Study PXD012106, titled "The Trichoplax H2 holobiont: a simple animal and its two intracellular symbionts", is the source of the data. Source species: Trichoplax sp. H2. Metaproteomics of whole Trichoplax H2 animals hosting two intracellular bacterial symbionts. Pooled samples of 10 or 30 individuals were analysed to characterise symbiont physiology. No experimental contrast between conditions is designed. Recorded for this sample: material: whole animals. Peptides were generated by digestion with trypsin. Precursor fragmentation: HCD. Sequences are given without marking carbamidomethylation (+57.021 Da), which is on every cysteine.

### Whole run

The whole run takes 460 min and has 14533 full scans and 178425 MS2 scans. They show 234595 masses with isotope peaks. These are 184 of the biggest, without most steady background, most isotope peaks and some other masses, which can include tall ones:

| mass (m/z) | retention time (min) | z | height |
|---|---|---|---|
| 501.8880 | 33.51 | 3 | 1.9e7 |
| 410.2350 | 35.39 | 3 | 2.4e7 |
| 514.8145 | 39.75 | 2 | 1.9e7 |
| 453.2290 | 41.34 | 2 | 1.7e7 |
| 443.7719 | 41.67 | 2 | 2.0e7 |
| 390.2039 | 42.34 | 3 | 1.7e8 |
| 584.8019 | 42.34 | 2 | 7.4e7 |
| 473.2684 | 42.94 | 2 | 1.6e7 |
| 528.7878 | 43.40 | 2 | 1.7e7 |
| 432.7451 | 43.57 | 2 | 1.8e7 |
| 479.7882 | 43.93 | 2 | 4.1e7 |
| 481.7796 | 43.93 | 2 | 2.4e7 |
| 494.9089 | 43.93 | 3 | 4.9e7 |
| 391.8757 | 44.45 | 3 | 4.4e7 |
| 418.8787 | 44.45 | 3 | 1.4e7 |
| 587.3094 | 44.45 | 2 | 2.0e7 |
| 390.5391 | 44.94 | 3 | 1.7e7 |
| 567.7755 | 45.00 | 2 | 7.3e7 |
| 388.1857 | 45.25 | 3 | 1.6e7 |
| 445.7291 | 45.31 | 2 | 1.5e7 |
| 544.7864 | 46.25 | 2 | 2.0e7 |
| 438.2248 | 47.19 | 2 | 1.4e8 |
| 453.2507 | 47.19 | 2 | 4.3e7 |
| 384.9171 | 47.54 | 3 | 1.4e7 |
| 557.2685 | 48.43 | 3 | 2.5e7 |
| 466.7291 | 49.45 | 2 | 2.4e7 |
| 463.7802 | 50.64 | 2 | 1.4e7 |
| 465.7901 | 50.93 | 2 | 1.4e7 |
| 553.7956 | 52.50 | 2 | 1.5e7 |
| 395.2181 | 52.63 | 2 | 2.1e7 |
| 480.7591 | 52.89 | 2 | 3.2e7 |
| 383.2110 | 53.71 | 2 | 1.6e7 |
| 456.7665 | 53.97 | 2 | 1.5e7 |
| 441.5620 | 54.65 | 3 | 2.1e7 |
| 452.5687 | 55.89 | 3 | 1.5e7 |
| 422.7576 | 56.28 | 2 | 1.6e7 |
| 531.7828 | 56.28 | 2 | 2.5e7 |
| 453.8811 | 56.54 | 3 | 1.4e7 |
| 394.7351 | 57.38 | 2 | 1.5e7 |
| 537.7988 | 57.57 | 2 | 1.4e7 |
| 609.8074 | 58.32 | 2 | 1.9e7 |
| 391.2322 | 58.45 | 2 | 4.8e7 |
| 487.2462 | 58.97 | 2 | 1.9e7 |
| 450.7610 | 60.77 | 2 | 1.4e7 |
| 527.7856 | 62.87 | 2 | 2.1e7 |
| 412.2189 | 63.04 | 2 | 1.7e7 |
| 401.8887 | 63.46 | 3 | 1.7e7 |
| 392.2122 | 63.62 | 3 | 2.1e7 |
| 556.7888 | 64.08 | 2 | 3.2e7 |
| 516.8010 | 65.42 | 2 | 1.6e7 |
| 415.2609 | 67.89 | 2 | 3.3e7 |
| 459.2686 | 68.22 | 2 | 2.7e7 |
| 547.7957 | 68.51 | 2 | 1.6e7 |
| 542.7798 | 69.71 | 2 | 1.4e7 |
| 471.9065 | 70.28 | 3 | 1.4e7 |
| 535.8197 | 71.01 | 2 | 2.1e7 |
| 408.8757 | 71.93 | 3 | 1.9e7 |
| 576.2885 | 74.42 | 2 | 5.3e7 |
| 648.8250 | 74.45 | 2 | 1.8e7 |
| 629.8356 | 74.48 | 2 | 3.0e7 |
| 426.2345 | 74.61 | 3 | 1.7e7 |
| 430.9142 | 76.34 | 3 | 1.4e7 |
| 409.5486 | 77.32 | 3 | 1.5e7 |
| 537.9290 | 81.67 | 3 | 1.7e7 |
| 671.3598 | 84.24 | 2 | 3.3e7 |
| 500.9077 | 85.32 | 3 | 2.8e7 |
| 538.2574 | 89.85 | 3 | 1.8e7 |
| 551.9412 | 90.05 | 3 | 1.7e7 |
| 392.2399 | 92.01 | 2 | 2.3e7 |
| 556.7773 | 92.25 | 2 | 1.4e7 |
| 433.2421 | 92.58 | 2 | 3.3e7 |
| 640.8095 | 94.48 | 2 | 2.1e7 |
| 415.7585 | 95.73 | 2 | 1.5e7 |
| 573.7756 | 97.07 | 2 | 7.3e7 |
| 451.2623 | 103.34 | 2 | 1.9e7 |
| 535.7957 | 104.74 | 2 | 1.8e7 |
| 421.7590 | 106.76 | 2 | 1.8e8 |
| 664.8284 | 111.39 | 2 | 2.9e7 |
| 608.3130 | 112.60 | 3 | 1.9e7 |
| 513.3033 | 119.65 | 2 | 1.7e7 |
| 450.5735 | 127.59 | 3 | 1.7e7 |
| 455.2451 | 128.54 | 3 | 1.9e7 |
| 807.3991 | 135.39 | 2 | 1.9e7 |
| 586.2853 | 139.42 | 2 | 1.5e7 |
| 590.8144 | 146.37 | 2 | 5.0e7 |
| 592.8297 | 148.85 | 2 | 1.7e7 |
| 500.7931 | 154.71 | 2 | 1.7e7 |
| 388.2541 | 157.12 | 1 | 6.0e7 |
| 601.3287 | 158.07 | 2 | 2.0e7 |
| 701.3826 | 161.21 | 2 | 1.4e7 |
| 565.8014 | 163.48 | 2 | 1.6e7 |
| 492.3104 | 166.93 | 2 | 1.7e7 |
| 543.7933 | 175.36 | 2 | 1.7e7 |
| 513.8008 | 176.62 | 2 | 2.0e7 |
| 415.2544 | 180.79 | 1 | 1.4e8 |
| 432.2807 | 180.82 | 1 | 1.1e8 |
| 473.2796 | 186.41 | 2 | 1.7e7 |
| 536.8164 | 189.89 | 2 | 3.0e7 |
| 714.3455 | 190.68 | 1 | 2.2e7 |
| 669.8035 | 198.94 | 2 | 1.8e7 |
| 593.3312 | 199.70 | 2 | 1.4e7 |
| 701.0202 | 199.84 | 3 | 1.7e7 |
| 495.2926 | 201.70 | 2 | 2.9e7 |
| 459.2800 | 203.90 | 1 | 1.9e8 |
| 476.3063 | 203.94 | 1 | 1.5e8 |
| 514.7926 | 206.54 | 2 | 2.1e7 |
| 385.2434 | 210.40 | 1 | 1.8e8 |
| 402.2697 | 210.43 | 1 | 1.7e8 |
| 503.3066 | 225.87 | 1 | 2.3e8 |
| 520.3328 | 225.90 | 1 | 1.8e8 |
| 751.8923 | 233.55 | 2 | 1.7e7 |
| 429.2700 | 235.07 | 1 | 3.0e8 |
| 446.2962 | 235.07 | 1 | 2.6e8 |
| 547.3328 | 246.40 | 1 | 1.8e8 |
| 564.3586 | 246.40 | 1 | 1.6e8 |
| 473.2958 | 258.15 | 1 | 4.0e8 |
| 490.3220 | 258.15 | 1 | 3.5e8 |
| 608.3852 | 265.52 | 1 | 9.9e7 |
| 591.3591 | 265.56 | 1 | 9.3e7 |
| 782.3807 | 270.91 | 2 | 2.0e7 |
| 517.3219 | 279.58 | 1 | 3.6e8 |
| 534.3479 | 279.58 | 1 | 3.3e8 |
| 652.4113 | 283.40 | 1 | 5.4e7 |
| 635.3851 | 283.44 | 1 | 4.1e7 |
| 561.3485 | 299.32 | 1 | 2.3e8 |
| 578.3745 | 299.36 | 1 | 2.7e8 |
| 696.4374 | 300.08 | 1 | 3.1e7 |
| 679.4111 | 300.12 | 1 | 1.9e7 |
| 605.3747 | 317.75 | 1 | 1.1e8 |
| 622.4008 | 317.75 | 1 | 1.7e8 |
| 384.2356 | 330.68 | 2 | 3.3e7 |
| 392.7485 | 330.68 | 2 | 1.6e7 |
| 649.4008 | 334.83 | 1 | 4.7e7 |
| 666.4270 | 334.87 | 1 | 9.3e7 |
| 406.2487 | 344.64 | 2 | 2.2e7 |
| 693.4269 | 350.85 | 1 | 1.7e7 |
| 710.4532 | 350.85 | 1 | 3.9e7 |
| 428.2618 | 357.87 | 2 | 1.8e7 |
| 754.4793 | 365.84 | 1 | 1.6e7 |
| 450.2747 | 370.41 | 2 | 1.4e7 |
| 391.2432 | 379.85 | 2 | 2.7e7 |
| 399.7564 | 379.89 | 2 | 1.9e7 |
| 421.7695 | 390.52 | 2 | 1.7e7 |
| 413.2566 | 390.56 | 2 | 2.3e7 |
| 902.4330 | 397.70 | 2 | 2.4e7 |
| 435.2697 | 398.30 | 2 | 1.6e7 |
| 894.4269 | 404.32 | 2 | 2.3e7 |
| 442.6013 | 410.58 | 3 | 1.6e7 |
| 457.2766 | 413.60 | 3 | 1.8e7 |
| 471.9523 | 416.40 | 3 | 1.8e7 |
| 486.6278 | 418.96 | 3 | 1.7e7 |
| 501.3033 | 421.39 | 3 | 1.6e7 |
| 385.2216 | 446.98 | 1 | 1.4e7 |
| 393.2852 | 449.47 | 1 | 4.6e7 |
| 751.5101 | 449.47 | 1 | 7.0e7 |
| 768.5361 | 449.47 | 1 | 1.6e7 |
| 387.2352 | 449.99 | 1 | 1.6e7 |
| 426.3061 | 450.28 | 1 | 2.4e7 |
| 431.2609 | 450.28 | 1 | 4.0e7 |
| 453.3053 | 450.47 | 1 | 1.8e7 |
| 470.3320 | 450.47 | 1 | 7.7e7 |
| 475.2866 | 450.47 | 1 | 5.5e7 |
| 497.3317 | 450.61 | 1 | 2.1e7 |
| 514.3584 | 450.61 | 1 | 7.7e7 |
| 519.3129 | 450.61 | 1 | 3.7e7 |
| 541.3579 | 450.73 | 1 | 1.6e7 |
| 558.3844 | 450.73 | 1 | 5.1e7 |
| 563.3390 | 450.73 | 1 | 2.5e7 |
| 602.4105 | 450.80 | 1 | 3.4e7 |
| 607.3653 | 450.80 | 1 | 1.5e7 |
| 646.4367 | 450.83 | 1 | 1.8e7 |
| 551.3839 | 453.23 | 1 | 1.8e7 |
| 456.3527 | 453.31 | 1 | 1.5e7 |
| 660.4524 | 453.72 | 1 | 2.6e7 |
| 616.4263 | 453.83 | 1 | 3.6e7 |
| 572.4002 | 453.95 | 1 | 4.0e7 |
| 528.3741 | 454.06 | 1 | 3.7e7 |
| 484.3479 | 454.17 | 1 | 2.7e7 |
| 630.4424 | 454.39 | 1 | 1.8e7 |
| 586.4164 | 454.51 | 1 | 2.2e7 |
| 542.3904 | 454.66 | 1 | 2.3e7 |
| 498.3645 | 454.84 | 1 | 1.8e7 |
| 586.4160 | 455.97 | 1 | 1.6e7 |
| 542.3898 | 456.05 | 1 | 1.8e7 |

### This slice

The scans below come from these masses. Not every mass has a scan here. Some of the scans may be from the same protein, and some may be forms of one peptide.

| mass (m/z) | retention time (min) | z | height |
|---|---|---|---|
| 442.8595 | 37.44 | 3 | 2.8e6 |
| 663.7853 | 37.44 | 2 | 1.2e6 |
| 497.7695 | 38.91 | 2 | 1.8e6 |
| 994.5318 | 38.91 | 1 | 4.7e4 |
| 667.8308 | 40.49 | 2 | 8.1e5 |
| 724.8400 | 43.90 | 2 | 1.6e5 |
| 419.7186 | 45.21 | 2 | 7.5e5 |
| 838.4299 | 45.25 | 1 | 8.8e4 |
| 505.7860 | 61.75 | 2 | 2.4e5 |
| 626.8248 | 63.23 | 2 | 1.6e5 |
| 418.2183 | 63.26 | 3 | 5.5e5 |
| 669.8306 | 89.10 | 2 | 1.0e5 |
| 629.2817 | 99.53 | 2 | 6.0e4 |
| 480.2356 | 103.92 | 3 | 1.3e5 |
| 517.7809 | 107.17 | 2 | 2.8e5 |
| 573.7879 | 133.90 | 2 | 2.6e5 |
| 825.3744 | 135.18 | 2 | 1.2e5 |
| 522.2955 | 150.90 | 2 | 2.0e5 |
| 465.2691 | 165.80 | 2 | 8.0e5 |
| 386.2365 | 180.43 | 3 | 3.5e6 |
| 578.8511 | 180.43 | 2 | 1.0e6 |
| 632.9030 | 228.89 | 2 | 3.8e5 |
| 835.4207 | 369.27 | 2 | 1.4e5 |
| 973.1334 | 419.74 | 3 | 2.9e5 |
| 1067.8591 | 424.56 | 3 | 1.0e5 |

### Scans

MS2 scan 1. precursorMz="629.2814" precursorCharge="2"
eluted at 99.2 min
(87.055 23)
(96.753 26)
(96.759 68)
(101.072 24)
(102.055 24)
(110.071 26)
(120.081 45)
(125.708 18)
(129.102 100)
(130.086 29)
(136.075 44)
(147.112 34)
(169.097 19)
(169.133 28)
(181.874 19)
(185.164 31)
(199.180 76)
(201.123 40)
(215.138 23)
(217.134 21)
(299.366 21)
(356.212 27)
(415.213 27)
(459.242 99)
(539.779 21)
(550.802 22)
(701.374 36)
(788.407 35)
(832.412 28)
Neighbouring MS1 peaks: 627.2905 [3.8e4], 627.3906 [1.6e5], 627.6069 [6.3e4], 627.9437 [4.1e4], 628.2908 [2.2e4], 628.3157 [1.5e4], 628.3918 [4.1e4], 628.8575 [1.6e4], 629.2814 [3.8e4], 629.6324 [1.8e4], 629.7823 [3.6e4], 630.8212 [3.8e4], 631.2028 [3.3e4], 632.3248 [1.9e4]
Proposed peptides: no peptide assigned

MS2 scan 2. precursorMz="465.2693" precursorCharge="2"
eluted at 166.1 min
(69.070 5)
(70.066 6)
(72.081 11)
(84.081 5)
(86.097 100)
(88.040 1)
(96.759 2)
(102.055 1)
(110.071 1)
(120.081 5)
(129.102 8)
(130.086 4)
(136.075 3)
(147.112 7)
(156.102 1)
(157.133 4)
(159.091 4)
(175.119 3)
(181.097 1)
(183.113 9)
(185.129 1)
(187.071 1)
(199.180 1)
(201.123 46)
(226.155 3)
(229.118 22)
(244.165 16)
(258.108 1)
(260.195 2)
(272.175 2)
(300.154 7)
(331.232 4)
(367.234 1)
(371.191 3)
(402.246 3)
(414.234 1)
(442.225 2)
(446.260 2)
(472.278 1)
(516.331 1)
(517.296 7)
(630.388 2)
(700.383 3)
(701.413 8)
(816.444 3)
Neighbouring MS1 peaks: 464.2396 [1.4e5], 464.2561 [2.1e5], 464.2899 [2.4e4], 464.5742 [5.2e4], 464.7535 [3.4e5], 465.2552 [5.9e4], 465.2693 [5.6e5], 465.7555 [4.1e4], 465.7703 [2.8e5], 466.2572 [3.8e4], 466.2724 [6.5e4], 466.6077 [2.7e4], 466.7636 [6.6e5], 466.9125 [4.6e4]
Proposed peptides:
  IDALADALK - 99%
From: 40S ribosomal protein S15a (TRIADDRAFT_36840, B3SDQ2, Trichoplax adhaerens)
Peak identities: 86.097 is L/I immonium, 201.123 is a2, 229.118 is b2, 701.413 is y7, 129.102 is y1-H2O, 300.154 is b3, 517.296 is y5, 147.112 is y1, 84.081 is K-NH3 immonium, 130.086 is y1-NH3, 157.133 is internal AL-CO, 331.232 is y3, 371.191 is internal DALA, 816.444 is y8, 630.388 is y6, 260.195 is y2, 446.260 is y4, 185.129 is internal AL, 258.108 is internal ADA, 187.071 is internal DA, 88.040 is D immonium

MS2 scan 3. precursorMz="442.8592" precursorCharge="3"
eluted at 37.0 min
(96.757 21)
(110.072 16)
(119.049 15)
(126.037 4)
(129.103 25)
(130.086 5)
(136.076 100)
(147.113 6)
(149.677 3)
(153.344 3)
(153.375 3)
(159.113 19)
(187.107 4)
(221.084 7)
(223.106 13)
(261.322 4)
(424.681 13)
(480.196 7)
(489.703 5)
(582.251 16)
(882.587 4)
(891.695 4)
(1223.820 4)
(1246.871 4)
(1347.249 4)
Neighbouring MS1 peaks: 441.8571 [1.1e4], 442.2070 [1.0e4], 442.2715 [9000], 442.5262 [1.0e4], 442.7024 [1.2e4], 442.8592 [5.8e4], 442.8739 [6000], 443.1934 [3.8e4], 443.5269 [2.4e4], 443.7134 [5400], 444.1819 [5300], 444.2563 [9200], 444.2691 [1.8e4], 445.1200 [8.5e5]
Proposed peptides:
  YSVEHECTSSK - 90%
From: Uncharacterized protein (TRIADDRAFT_59873, B3S6N9, Trichoplax adhaerens)
Peak identities: 136.076 is Y immonium, 129.103 is y1-H2O, 159.113 is internal SV-CO, 110.072 is H immonium, 582.251 is y5, 424.681 is y7(2+), 223.106 is a2, 480.196 is y8-H2O(2+), 147.113 is y1, 130.086 is y1-NH3, 187.107 is internal SV

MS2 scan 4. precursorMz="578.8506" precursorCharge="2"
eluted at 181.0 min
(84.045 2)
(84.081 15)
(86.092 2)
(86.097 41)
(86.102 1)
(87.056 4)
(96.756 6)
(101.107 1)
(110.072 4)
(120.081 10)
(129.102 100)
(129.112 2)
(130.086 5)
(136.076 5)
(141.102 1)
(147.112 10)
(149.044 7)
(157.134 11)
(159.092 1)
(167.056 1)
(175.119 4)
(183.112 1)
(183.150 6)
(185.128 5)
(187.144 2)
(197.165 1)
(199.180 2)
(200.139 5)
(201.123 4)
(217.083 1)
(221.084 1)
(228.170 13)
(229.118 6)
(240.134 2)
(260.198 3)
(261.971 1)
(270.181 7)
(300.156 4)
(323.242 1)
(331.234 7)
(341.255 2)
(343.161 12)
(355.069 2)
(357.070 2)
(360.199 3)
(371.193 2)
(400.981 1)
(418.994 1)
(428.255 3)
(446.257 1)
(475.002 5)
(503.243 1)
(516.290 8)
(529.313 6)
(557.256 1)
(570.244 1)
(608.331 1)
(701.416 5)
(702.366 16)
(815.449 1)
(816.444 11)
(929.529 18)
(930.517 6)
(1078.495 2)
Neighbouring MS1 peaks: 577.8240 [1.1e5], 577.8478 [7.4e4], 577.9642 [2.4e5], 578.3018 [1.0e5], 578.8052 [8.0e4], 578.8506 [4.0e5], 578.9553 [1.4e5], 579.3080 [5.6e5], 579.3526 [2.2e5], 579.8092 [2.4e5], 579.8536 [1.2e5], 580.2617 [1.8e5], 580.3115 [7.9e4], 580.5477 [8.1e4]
Relative to scan 2, the neutral mass is about 227.16 Da heavier. Recurring here: that scan's y1, y2, y3, y4, y7 and y8.
Proposed peptides:
  VKIDALADALK - 99%
From: 40S ribosomal protein S15a (TRIADDRAFT_36840, B3SDQ2, Trichoplax adhaerens)
Peak identities: 129.102 is y1-H2O, 86.097 is L/I immonium, 929.529 is y9, 84.081 is K-NH3 immonium, 228.170 is b2, 816.444 is y8, 147.112 is y1, 331.234 is y3, 529.313 is y10(2+), 130.086 is y1-NH3, 701.416 is y7, 300.156 is internal IDA, 260.198 is y2, 428.255 is y4-H2O, 371.193 is internal DALA, 341.255 is b3, 446.257 is y4, 101.107 is K immonium, 323.242 is b3-H2O

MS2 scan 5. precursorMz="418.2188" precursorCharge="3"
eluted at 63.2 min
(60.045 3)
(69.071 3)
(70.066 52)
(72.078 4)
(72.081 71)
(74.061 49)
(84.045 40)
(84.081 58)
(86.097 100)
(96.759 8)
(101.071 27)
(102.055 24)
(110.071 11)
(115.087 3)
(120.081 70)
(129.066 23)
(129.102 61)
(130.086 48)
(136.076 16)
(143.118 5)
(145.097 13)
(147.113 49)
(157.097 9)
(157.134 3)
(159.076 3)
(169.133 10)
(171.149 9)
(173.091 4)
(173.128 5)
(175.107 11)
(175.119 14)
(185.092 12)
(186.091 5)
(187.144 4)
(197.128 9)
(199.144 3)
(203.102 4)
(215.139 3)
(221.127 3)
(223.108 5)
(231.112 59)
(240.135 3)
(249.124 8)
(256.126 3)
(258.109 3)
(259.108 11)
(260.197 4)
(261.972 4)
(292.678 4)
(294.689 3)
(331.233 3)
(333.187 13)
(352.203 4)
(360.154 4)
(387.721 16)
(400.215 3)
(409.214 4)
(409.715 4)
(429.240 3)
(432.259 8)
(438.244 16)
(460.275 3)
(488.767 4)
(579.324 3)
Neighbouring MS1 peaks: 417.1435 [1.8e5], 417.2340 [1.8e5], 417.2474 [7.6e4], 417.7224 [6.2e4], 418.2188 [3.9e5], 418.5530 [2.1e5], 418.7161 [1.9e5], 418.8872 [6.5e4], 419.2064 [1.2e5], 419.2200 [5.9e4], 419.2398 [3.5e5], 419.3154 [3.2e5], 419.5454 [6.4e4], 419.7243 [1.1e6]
Proposed peptides:
  EFTTADKEAIK - 99%
From: J domain-containing protein (TRIADDRAFT_60480, B3S8B7, Trichoplax adhaerens)
Peak identities: 86.097 is L/I immonium, 120.081 is F immonium, 129.102 is y1-H2O, 84.081 is K-NH3 immonium, 74.061 is y1(2+), 147.113 is y1, 130.086 is y1-NH3, 84.045 is E-H2O immonium, 102.055 is a1, 438.244 is y8(2+), 387.721 is y7(2+), 145.097 is internal TA-CO, 185.092 is internal TT-H2O, 175.107 is internal TT-CO, 259.108 is b2-H2O, 249.124 is a2, 173.091 is internal TA, 352.203 is y6(2+), 260.197 is y2, 203.102 is internal TT, 488.767 is y9(2+), 360.154 is b3-H2O, 331.233 is y3, 294.689 is y5(2+), 460.275 is y4, 429.240 is y8-H2O(2+)

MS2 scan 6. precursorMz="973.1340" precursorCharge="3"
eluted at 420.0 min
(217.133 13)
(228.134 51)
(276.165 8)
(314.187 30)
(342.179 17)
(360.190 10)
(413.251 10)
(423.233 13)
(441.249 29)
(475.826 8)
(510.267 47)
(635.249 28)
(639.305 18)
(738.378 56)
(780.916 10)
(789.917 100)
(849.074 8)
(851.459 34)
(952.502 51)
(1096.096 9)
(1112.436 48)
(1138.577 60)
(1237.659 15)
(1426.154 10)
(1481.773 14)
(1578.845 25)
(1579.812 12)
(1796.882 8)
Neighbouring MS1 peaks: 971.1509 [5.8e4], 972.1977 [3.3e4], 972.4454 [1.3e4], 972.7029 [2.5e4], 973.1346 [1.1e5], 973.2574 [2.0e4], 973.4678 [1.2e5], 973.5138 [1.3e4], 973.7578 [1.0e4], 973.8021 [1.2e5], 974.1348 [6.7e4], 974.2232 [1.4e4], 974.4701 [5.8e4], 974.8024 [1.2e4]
Proposed peptides:
  VQPVYCDFQSDPPFVWTLVESFTR - 99%
From: Uncharacterized protein (TRIADDRAFT_59873, B3S6N9, Trichoplax adhaerens)
Peak identities: 789.917 is y13(2+), 1138.577 is y9, 738.378 is y6, 228.134 is b2, 952.502 is y8, 510.267 is y4, 851.459 is y7, 441.249 is internal PPFV, 635.249 is internal PVYCD, 1578.845 is y13, 639.305 is y5, 342.179 is internal PPF, 1237.659 is y10, 1481.773 is y12, 423.233 is y3, 360.190 is internal PVY, 780.916 is y13-H2O(2+), 276.165 is y2

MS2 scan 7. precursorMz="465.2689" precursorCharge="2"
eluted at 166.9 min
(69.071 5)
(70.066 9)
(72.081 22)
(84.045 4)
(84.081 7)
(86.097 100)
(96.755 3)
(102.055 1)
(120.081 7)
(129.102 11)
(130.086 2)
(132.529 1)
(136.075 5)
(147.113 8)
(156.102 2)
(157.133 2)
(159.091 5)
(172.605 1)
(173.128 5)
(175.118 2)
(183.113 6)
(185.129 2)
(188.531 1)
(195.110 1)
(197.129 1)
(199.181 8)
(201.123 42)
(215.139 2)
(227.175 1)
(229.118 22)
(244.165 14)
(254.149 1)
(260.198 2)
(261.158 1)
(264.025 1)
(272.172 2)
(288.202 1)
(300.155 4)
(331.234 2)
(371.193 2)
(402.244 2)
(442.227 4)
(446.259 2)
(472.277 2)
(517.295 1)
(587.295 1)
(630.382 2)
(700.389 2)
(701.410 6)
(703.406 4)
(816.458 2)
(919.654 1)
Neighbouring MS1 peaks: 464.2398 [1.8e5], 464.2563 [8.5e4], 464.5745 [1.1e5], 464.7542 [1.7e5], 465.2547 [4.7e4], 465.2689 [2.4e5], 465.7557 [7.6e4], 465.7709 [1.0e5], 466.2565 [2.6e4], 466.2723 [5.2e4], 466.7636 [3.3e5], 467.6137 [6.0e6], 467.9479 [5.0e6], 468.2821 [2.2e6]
The same precursor as scan 2. The peaks in common include scan 2's b3, y1, y2, y3, y4, y5, y6 and y7.
Proposed peptides:
  IDALADALK - 99%
From: 40S ribosomal protein S15a (TRIADDRAFT_36840, B3SDQ2, Trichoplax adhaerens)
Peak identities: 86.097 is L/I immonium, 201.123 is a2, 229.118 is b2, 129.102 is y1-H2O, 147.113 is y1, 84.081 is K-NH3 immonium, 701.410 is y7, 300.155 is b3, 371.193 is internal DALA, 130.086 is y1-NH3, 331.234 is y3, 446.259 is y4, 260.198 is y2, 157.133 is internal AL-CO, 630.382 is y6, 185.129 is internal AL, 517.295 is y5

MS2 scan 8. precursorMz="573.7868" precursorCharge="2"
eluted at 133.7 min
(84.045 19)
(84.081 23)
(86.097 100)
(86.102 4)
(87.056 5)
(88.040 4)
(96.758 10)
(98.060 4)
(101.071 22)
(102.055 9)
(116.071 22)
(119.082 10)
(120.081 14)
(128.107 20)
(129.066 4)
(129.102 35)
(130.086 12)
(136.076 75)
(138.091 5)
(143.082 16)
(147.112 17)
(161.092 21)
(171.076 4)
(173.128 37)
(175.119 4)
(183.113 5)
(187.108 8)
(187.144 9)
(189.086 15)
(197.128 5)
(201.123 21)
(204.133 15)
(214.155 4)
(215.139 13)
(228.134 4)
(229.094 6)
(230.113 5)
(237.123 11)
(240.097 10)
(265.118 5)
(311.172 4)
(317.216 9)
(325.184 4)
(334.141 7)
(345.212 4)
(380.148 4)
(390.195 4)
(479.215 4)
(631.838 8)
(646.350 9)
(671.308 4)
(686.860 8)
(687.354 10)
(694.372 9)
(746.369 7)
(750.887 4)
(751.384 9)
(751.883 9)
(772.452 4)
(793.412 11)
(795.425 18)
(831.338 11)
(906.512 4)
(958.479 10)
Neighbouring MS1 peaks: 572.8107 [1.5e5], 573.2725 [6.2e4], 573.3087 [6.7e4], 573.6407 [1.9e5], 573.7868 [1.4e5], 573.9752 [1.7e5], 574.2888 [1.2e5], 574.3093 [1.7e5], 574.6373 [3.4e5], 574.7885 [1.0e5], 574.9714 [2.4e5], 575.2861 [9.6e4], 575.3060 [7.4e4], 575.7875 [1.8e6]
Proposed peptides:
  STYTYDVIGK - 99%
From: inositol-polyphosphate 5-phosphatase (TRIADDRAFT_31282, B3S8V9, Trichoplax adhaerens)
Peak identities: 86.097 is L/I immonium, 136.076 is Y immonium, 129.102 is y1-H2O, 84.081 is K-NH3 immonium, 161.092 is a2, 795.425 is y7, 147.112 is y1, 189.086 is b2, 204.133 is y2, 130.086 is y1-NH3, 958.479 is y8, 694.372 is y6, 317.216 is y3, 187.108 is y2-NH3, 334.141 is b3-H2O, 88.040 is D immonium, 171.076 is b2-H2O, 479.215 is internal TYDV

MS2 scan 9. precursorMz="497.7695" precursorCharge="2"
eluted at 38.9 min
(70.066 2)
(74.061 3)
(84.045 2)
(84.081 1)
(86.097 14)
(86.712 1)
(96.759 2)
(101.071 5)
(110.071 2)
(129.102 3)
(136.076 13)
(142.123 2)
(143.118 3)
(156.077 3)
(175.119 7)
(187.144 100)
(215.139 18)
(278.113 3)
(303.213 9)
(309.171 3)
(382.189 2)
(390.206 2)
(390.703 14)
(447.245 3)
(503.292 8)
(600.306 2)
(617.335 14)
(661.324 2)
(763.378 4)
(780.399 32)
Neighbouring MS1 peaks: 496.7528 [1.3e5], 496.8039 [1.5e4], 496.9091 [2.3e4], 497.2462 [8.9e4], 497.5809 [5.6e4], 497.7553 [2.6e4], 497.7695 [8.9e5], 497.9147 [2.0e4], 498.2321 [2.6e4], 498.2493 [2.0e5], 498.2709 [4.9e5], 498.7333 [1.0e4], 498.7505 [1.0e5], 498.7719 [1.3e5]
Proposed peptides:
  TIYNAEKR - 99%
From: 40S ribosomal protein S15a (TRIADDRAFT_36840, B3SDQ2, Trichoplax adhaerens)
Peak identities: 187.144 is a2, 780.399 is y6, 215.139 is b2, 390.703 is y6(2+), 86.097 is L/I immonium, 617.335 is y5, 136.076 is Y immonium, 303.213 is y2, 503.292 is y4, 175.119 is y1, 763.378 is y6-NH3, 74.061 is a1, 447.245 is y7(2+), 309.171 is y5(2+), 278.113 is internal YN, 382.189 is y6-NH3(2+), 600.306 is y5-NH3, 84.045 is E-H2O immonium, 84.081 is K-NH3 immonium

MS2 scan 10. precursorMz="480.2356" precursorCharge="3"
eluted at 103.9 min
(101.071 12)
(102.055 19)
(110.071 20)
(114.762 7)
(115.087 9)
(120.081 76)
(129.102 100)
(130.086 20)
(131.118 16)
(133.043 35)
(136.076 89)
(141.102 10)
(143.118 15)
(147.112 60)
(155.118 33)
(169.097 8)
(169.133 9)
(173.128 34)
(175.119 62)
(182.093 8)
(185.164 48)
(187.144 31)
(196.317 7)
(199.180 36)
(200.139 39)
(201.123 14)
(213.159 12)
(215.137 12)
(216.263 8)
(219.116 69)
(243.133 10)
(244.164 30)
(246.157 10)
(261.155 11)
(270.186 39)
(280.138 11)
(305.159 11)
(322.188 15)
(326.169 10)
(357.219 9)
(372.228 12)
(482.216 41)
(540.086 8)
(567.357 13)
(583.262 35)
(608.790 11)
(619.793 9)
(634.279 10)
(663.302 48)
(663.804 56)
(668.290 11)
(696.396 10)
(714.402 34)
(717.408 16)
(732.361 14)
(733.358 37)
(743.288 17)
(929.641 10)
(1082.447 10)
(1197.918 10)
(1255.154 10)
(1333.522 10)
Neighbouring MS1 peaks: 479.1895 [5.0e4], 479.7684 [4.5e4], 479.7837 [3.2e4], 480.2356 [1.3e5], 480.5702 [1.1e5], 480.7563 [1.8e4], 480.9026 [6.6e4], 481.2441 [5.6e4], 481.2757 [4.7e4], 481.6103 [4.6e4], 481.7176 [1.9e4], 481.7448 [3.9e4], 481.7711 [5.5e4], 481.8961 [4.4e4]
Proposed peptides:
  LSRPLECTCFR - 99%
From: Ras-related GTP-binding protein A (TRIADDRAFT_49549, B3RIE8, Trichoplax adhaerens)
Peak identities: 120.081 is F immonium, 175.119 is y1, 663.804 is y10(2+) M+1, 663.302 is y10(2+), 482.216 is y3, 583.262 is y4, 133.043 is C(cam) immonium, 173.128 is a2, 102.055 is E immonium, 743.288 is y5, 322.188 is y2, 201.123 is b2, 567.357 is b5, 305.159 is y2-NH3, 696.396 is b6, 619.793 is y9(2+), 357.219 is b3

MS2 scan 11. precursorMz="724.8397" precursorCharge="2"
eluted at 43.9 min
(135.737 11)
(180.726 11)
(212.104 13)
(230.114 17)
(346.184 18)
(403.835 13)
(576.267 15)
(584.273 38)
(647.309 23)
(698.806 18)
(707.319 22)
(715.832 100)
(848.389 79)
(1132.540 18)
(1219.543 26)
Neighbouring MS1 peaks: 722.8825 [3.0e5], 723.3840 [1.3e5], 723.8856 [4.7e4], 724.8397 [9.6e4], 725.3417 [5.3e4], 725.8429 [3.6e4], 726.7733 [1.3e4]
Proposed peptides:
  QTSGNLSNATEGNR - 90%
From: PHD-type domain-containing protein (TRIADDRAFT_64161, B3S4E5, Trichoplax adhaerens)
Peak identities: 715.832 is prec-H2O(2+), 848.389 is y8, 584.273 is b6-NH3, 1219.543 is y12, 647.309 is y6, 1132.540 is y11, 346.184 is y3, 230.114 is b2, 576.267 is y5, 212.104 is b2-H2O

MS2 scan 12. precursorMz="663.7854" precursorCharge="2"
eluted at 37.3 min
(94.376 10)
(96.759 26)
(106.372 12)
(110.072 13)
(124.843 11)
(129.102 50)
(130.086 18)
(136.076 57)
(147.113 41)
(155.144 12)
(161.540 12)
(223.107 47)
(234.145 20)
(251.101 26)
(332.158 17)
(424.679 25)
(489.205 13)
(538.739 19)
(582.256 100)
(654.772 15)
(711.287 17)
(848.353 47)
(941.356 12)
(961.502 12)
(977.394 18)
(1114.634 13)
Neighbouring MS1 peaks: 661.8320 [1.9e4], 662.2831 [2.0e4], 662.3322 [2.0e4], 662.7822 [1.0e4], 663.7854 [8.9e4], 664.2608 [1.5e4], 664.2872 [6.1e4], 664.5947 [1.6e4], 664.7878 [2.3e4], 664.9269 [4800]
The same neutral mass as scan 3, in a different charge state and at about the same time. The peaks in common include scan 3's y1, y5 and y7(2+).
Proposed peptides:
  YSVEHECTSSK - 99%
From: Uncharacterized protein (TRIADDRAFT_59873, B3S6N9, Trichoplax adhaerens)
Peak identities: 582.256 is y5, 136.076 is Y immonium, 129.102 is y1-H2O, 223.107 is a2, 848.353 is y7, 147.113 is y1, 251.101 is b2, 424.679 is y7(2+), 234.145 is y2, 538.739 is y9(2+), 977.394 is y8, 130.086 is y1-NH3, 332.158 is b3-H2O, 711.287 is y6, 654.772 is prec-H2O(2+), 489.205 is y8(2+), 110.072 is H immonium

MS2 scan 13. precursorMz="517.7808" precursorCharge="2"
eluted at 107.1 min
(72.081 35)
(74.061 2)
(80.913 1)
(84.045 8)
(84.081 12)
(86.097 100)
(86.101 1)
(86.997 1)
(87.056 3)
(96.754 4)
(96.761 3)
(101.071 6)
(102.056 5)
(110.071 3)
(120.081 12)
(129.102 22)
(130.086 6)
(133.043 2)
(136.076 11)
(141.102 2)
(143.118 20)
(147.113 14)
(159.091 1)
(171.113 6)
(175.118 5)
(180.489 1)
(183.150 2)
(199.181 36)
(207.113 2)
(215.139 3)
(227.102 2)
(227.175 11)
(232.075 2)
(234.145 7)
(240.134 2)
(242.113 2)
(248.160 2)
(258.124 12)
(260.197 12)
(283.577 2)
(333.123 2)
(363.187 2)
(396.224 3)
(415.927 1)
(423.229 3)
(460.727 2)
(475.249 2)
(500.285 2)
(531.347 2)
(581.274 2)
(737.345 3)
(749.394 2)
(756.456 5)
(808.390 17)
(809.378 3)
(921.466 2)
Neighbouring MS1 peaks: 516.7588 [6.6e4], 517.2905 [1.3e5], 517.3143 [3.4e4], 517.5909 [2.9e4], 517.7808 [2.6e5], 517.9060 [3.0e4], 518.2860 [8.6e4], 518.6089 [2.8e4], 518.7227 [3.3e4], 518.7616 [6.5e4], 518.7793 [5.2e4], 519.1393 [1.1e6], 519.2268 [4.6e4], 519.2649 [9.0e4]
Proposed peptides:
  LLACTLESK - 99%
From: Dynein axonemal assembly factor 10 (TRIADDRAFT_30155, B3S6K8, Trichoplax adhaerens)
Peak identities: 86.097 is L/I immonium, 199.181 is a2, 129.102 is y1-H2O, 808.390 is y7, 147.113 is y1, 84.081 is K-NH3 immonium, 227.175 is b2, 84.045 is E-H2O immonium, 234.145 is y2, 130.086 is y1-NH3, 102.056 is E immonium, 737.345 is y6, 215.139 is internal TL, 74.061 is T immonium, 921.466 is y8, 333.123 is internal ACT, 133.043 is C(cam) immonium, 232.075 is internal AC, 363.187 is y3

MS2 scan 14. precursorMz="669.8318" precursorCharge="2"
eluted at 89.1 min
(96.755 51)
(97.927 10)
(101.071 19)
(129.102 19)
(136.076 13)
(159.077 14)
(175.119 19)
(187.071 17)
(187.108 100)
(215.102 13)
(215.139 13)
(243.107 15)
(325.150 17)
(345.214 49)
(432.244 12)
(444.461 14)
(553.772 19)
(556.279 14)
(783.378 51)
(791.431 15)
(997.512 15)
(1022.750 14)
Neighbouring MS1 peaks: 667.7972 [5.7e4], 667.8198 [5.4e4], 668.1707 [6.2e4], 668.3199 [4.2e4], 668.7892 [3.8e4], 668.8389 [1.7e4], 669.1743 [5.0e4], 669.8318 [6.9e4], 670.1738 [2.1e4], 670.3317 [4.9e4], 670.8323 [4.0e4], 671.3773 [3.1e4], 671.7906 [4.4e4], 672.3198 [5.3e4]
Proposed peptides:
  DVQNVYTSSPTK - 90%
From: Plus3 domain-containing protein (TRIADDRAFT_61226, B3SAD9, Trichoplax adhaerens)
Peak identities: 187.108 is a2, 783.378 is y7, 345.214 is y3, 129.102 is y1-H2O, 101.071 is Q immonium, 553.772 is y10-H2O(2+), 325.150 is b3-H2O, 243.107 is internal QN, 556.279 is b5, 136.076 is Y immonium, 215.102 is b2, 432.244 is y4

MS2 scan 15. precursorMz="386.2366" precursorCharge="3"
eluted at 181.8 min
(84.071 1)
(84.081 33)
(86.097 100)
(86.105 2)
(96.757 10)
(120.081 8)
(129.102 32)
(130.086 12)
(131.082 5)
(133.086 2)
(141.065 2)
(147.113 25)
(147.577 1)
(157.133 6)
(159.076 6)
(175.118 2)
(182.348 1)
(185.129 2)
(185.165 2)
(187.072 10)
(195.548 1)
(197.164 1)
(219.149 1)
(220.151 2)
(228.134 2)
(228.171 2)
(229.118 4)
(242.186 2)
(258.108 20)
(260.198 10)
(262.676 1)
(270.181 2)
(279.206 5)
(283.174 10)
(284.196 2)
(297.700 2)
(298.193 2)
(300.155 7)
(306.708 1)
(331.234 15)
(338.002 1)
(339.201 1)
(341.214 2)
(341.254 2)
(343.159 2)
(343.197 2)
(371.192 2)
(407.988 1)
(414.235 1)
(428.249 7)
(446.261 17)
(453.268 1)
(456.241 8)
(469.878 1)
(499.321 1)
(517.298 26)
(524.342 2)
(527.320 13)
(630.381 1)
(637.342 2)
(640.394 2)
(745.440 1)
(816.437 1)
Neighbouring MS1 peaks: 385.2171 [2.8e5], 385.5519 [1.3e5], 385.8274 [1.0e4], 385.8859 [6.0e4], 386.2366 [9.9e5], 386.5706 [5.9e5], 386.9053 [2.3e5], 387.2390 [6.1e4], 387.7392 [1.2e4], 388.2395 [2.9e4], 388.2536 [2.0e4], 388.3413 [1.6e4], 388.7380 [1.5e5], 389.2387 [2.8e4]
Same neutral mass as scan 4, at another charge. Recurring here: that scan's b2, b3, y1, y2, y3 and y4.
Proposed peptides:
  VKIDALADALK - 99%
From: 40S ribosomal protein S15a (TRIADDRAFT_36840, B3SDQ2, Trichoplax adhaerens)
Peak identities: 86.097 is L/I immonium, 84.081 is K-NH3 immonium, 129.102 is y1-H2O, 517.298 is y5, 147.113 is y1, 258.108 is internal ADA, 446.261 is y4, 331.234 is y3, 527.320 is b5, 130.086 is y1-NH3, 260.198 is y2, 187.072 is internal DA, 300.155 is internal IDA, 428.249 is y4-H2O, 157.133 is internal AL-CO, 159.076 is internal DA-CO, 229.118 is internal ID, 371.192 is internal DALA, 228.171 is b2, 185.129 is internal AL, 242.186 is y2-H2O, 341.254 is b3, 630.381 is y6, 499.321 is a5

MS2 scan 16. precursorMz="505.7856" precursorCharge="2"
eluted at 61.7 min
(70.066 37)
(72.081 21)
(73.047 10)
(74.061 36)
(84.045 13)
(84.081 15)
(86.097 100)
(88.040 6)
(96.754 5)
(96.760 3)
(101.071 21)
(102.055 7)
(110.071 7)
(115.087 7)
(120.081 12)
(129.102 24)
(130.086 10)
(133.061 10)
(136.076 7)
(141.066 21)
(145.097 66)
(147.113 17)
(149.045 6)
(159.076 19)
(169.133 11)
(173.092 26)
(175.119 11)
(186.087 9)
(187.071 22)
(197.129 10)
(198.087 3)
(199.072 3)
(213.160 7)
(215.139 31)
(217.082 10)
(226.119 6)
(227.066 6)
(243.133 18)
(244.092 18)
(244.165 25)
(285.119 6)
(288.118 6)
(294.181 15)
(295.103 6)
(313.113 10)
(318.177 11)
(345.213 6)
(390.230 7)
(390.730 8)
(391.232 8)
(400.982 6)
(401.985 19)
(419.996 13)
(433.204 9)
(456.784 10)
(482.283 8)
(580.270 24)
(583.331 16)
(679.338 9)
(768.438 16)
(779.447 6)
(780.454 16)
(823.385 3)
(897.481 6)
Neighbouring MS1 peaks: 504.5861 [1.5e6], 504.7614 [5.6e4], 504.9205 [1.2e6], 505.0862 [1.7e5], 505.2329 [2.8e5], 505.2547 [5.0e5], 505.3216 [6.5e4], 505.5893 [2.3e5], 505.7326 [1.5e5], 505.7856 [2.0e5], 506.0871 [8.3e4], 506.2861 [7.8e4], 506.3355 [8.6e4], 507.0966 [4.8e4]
Proposed peptides:
  IEGLNVHTK - 90%
From: inositol-polyphosphate 5-phosphatase (TRIADDRAFT_31282, B3S8V9, Trichoplax adhaerens)
Peak identities: 86.097 is L/I immonium, 74.061 is T immonium, 215.139 is a2, 129.102 is y1-H2O, 72.081 is V immonium, 243.133 is b2, 147.113 is y1, 768.438 is y7, 84.081 is K-NH3 immonium, 84.045 is E-H2O immonium, 130.086 is y1-NH3, 102.055 is E immonium, 110.071 is H immonium, 897.481 is y8
Likely interfering peptide: TADQSETPVTGHIR, charge 3, m/z 504.59; its peaks: 173.092 is b2, 175.119 is y1, 288.118 is b3, 482.283 is y4, 583.331 is y5, 779.447 is y7

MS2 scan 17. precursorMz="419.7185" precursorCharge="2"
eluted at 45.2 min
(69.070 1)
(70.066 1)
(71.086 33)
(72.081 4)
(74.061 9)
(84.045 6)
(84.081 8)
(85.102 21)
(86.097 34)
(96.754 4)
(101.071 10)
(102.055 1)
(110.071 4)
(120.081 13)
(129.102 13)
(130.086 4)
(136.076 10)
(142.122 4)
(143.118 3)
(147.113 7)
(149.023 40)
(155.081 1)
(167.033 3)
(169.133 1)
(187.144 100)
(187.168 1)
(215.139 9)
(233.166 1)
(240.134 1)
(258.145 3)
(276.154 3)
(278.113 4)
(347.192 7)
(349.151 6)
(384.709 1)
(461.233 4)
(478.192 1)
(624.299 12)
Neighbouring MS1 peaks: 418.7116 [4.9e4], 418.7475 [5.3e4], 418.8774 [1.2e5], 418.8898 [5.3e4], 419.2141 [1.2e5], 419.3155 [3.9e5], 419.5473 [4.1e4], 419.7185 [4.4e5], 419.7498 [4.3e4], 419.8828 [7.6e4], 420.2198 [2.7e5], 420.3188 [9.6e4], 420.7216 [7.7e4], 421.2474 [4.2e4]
Against scan 9, the neutral mass is about 156.10 Da lighter. Shared peaks include that scan's b2. Moved by the same mass: that scan's y2 to 147.113 (y1 here), y4 to 347.192 (y3 here), y5 to 461.233 (y4 here), y6 to 624.299 (y5 here).
Proposed peptides:
  TIYNAEK - 99%
From: 40S ribosomal protein S15a (TRIADDRAFT_36840, B3SDQ2, Trichoplax adhaerens)
Peak identities: 187.144 is a2, 86.097 is L/I immonium, 129.102 is y1-H2O, 624.299 is y5, 136.076 is Y immonium, 74.061 is a1, 215.139 is b2, 84.081 is K-NH3 immonium, 147.113 is y1, 347.192 is y3, 349.151 is internal YNA, 84.045 is E-H2O immonium, 278.113 is internal YN, 130.086 is y1-NH3, 461.233 is y4, 258.145 is y2-H2O, 276.154 is y2, 102.055 is E immonium, 478.192 is internal YNAE

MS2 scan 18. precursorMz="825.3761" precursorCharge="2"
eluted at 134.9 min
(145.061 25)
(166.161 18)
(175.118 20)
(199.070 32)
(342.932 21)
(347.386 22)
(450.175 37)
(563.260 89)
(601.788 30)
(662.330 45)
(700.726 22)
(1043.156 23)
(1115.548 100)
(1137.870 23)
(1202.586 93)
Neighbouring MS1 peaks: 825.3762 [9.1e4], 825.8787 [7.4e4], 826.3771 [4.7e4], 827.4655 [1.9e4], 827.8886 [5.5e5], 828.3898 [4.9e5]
Proposed peptides:
  SGSSESPNEIVLCDR - 99%
From: PHD-type domain-containing protein (TRIADDRAFT_64161, B3S4E5, Trichoplax adhaerens)
Peak identities: 1115.548 is y9, 1202.586 is y10, 563.260 is y4, 662.330 is y5, 450.175 is y3, 145.061 is b2, 175.118 is y1

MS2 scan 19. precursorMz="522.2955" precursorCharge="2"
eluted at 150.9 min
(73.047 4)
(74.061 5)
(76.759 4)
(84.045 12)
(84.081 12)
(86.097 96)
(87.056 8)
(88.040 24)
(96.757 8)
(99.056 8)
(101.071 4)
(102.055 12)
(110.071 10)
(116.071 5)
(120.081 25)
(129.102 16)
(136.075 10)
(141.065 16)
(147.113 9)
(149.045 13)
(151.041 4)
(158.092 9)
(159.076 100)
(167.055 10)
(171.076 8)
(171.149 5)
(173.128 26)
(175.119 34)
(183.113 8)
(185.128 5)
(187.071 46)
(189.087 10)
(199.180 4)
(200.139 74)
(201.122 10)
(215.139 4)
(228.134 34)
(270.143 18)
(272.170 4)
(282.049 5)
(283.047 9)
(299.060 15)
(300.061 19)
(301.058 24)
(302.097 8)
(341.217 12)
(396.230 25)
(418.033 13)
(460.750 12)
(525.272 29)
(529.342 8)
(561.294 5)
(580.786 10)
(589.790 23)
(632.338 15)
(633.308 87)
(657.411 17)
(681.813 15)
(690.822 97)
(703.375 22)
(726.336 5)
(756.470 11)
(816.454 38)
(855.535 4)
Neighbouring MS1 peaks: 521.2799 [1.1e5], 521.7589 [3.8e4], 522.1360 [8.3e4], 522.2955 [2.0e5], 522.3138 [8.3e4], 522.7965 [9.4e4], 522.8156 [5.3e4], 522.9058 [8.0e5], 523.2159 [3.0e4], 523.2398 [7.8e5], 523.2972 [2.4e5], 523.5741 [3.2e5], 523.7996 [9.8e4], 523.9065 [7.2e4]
Proposed peptides:
  NILAASALDR - 99%
From: Plus3 domain-containing protein (TRIADDRAFT_61226, B3SAD9, Trichoplax adhaerens)
Peak identities: 86.097 is L/I immonium, 200.139 is a2, 816.454 is y8, 175.119 is y1, 228.134 is b2, 88.040 is D immonium, 703.375 is y7, 632.338 is y6, 341.217 is b3, 158.092 is y1-NH3, 87.056 is a1, 561.294 is y5

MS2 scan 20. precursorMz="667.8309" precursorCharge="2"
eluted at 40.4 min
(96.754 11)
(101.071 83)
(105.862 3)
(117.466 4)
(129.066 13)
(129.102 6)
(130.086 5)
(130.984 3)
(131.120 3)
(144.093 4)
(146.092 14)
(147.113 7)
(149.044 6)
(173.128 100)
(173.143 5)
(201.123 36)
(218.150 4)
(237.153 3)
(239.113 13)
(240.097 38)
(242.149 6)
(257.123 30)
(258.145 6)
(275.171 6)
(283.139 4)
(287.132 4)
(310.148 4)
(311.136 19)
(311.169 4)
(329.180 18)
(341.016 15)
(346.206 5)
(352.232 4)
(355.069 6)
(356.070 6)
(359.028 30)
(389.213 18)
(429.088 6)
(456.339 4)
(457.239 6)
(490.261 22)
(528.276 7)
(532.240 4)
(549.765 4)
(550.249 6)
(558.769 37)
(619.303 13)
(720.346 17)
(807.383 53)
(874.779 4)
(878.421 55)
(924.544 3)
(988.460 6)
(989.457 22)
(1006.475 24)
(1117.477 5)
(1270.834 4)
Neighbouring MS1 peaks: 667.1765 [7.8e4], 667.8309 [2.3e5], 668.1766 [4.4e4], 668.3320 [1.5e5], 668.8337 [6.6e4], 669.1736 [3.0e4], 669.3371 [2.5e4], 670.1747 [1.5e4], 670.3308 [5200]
Proposed peptides: no reliable match

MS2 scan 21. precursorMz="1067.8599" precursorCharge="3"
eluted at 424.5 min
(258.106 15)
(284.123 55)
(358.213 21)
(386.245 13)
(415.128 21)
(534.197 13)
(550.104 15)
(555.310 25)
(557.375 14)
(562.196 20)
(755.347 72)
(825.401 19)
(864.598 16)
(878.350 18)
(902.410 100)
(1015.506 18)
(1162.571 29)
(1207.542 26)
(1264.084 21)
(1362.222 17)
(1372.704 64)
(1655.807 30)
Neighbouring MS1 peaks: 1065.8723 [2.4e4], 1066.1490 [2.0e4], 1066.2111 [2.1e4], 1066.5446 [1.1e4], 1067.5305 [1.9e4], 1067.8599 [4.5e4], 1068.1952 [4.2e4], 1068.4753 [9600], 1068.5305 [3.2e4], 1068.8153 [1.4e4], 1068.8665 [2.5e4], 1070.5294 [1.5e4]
Proposed peptides:
  ALEQILN[+0.9840]GFESDNLPDAPLFIFGDFNFR as its M+1 isotope - 70%
  ALEQILNGFESDN[+0.9840]LPDAPLFIFGDFNFR as its M+1 isotope - 10%
  ALEQILNGFESDNLPDAPLFIFGDFNFR as its M+2 isotope - 5%
A deamidated peptide is hard to tell from a heavier isotope of the unmodified one.
From: inositol-polyphosphate 5-phosphatase (TRIADDRAFT_31282, B3S8V9, Trichoplax adhaerens)
Peak identities under the best match: 902.410 is y7, 755.347 is y6, 1372.704 is y11, 284.123 is internal PDA, 1655.807 is y14, 1162.571 is y9, 555.310 is b5, 358.213 is internal PLF, 1015.506 is y8, 258.106 is internal EQ

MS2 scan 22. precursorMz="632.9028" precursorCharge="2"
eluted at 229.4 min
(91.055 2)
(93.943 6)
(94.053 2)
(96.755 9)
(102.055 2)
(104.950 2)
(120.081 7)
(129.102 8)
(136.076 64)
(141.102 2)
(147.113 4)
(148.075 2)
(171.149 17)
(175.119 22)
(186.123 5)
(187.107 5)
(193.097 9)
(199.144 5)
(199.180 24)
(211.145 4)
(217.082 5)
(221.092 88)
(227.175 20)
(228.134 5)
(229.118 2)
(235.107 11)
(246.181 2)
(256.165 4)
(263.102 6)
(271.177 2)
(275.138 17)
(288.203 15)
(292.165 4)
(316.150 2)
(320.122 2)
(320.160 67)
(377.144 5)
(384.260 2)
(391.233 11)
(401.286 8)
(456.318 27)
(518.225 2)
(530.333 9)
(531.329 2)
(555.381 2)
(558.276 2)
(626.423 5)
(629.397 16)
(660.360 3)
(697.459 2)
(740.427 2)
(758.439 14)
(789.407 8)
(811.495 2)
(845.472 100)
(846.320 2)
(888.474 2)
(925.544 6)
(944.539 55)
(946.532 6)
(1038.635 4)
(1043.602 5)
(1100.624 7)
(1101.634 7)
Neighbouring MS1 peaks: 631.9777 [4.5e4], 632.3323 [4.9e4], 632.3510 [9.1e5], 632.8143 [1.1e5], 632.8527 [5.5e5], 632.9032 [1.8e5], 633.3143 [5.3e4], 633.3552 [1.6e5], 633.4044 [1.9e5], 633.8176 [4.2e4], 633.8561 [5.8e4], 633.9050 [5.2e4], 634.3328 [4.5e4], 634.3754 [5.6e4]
Proposed peptides:
  ILLNNAAVPLVK - 90%
From: inositol-polyphosphate 5-phosphatase (TRIADDRAFT_31282, B3S8V9, Trichoplax adhaerens)
Peak identities: 456.318 is y4, 199.180 is a2, 227.175 is b2, 129.102 is y1-H2O, 925.544 is y9, 626.423 is y6, 147.113 is y1, 1038.635 is y10, 697.459 is y7, 555.381 is y5, 246.181 is y2, 811.495 is y8
Likely interfering peptide: YGVVSEVELLR, charge 2, m/z 632.35; its peaks: 175.119 is y1, 221.092 is b2, 288.203 is y2, 320.160 is b3, 401.286 is y3, 629.397 is y5, 758.439 is y6, 845.472 is y7, 944.539 is y8, 1043.602 is y9, 1100.624 is y10

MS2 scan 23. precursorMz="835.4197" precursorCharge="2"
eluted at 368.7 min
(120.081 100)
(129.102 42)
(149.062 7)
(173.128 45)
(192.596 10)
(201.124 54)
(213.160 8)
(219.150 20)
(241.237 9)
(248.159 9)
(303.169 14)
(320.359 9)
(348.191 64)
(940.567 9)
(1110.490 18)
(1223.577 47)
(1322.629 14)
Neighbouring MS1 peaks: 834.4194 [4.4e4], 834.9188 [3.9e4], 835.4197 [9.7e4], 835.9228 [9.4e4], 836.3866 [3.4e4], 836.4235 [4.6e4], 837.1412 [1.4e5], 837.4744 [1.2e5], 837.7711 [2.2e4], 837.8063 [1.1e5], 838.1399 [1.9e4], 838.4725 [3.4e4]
Proposed peptides:
  SLFVLDENFEDLTK - 90%
From: inositol-polyphosphate 5-phosphatase (TRIADDRAFT_31282, B3S8V9, Trichoplax adhaerens)
Peak identities: 120.081 is F immonium, 348.191 is b3, 201.124 is b2, 1223.577 is y10, 173.128 is a2, 129.102 is y1-H2O, 1110.490 is y9, 1322.629 is y11, 248.159 is y2, 213.160 is internal VL

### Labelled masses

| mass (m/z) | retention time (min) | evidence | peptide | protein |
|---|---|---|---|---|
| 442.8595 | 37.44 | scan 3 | YSVEHECTSSK | Uncharacterized protein (B3S6N9) |
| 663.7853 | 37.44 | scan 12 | YSVEHECTSSK | Uncharacterized protein (B3S6N9) |
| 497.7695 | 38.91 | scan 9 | TIYNAEKR | 40S ribosomal protein S15a (B3SDQ2) |
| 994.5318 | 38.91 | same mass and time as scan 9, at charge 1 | TIYNAEKR | 40S ribosomal protein S15a (B3SDQ2) |
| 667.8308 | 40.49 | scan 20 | unassigned | - |
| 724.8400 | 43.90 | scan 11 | QTSGNLSNATEGNR | PHD-type domain-containing protein (B3S4E5) |
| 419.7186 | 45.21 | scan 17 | TIYNAEK | 40S ribosomal protein S15a (B3SDQ2) |
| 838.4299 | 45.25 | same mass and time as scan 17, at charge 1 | TIYNAEK | 40S ribosomal protein S15a (B3SDQ2) |
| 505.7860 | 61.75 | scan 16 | IEGLNVHTK | inositol-polyphosphate 5-phosphatase (B3S8V9) |
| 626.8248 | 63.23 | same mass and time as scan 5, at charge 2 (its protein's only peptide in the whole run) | EFTTADKEAIK | J domain-containing protein (B3S8B7) (rests on one peptide) |
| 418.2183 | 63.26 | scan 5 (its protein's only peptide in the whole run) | EFTTADKEAIK | J domain-containing protein (B3S8B7) (rests on one peptide) |
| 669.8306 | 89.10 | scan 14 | DVQNVYTSSPTK | Plus3 domain-containing protein (B3SAD9) |
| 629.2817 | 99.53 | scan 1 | unassigned | - |
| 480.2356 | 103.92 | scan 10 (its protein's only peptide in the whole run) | LSRPLECTCFR | Ras-related GTP-binding protein A (B3RIE8) (rests on one peptide) |
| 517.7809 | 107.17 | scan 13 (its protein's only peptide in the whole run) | LLACTLESK | Dynein axonemal assembly factor 10 (B3S6K8) (rests on one peptide) |
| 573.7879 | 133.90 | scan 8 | STYTYDVIGK | inositol-polyphosphate 5-phosphatase (B3S8V9) |
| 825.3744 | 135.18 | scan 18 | SGSSESPNEIVLCDR | PHD-type domain-containing protein (B3S4E5) |
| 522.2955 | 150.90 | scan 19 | NILAASALDR | Plus3 domain-containing protein (B3SAD9) |
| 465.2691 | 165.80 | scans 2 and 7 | IDALADALK | 40S ribosomal protein S15a (B3SDQ2) |
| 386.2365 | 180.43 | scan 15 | VKIDALADALK | 40S ribosomal protein S15a (B3SDQ2) |
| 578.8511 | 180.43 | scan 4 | VKIDALADALK | 40S ribosomal protein S15a (B3SDQ2) |
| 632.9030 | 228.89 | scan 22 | ILLNNAAVPLVK | inositol-polyphosphate 5-phosphatase (B3S8V9) |
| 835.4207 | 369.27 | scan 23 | SLFVLDENFEDLTK | inositol-polyphosphate 5-phosphatase (B3S8V9) |
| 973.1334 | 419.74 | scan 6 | VQPVYCDFQSDPPFVWTLVESFTR | Uncharacterized protein (B3S6N9) |
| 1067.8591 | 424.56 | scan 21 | ALEQILN[+0.9840]GFESDNLPDAPLFIFGDFNFR as its M+1 isotope (uncertain) | inositol-polyphosphate 5-phosphatase (B3S8V9) |

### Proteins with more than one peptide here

- Scans 2, 4, 7, 9, 15 and 17: 4 peptides of 40S ribosomal protein S15a (TRIADDRAFT_36840, B3SDQ2, Trichoplax adhaerens). These scans cover residues 2-20 of its 130 residues.
- Scans 3, 6 and 12: 2 peptides of Uncharacterized protein (TRIADDRAFT_59873, B3S6N9, Trichoplax adhaerens). These scans cover residues 65-88 and 244-254 of its 278 residues.
- Scans 8, 16, 21, 22 and 23: 5 peptides of inositol-polyphosphate 5-phosphatase (TRIADDRAFT_31282, B3S8V9, Trichoplax adhaerens). These scans cover residues 43-56, 86-94, 165-192, 250-261 and 266-275 of its 300 residues.
- Scans 11 and 18: 2 peptides of PHD-type domain-containing protein (TRIADDRAFT_64161, B3S4E5, Trichoplax adhaerens). These scans cover residues 72-86 and 688-701 of its 913 residues.
- Scans 14 and 19: 2 peptides of Plus3 domain-containing protein (TRIADDRAFT_61226, B3SAD9, Trichoplax adhaerens). These scans cover residues 46-55 and 399-410 of its 517 residues.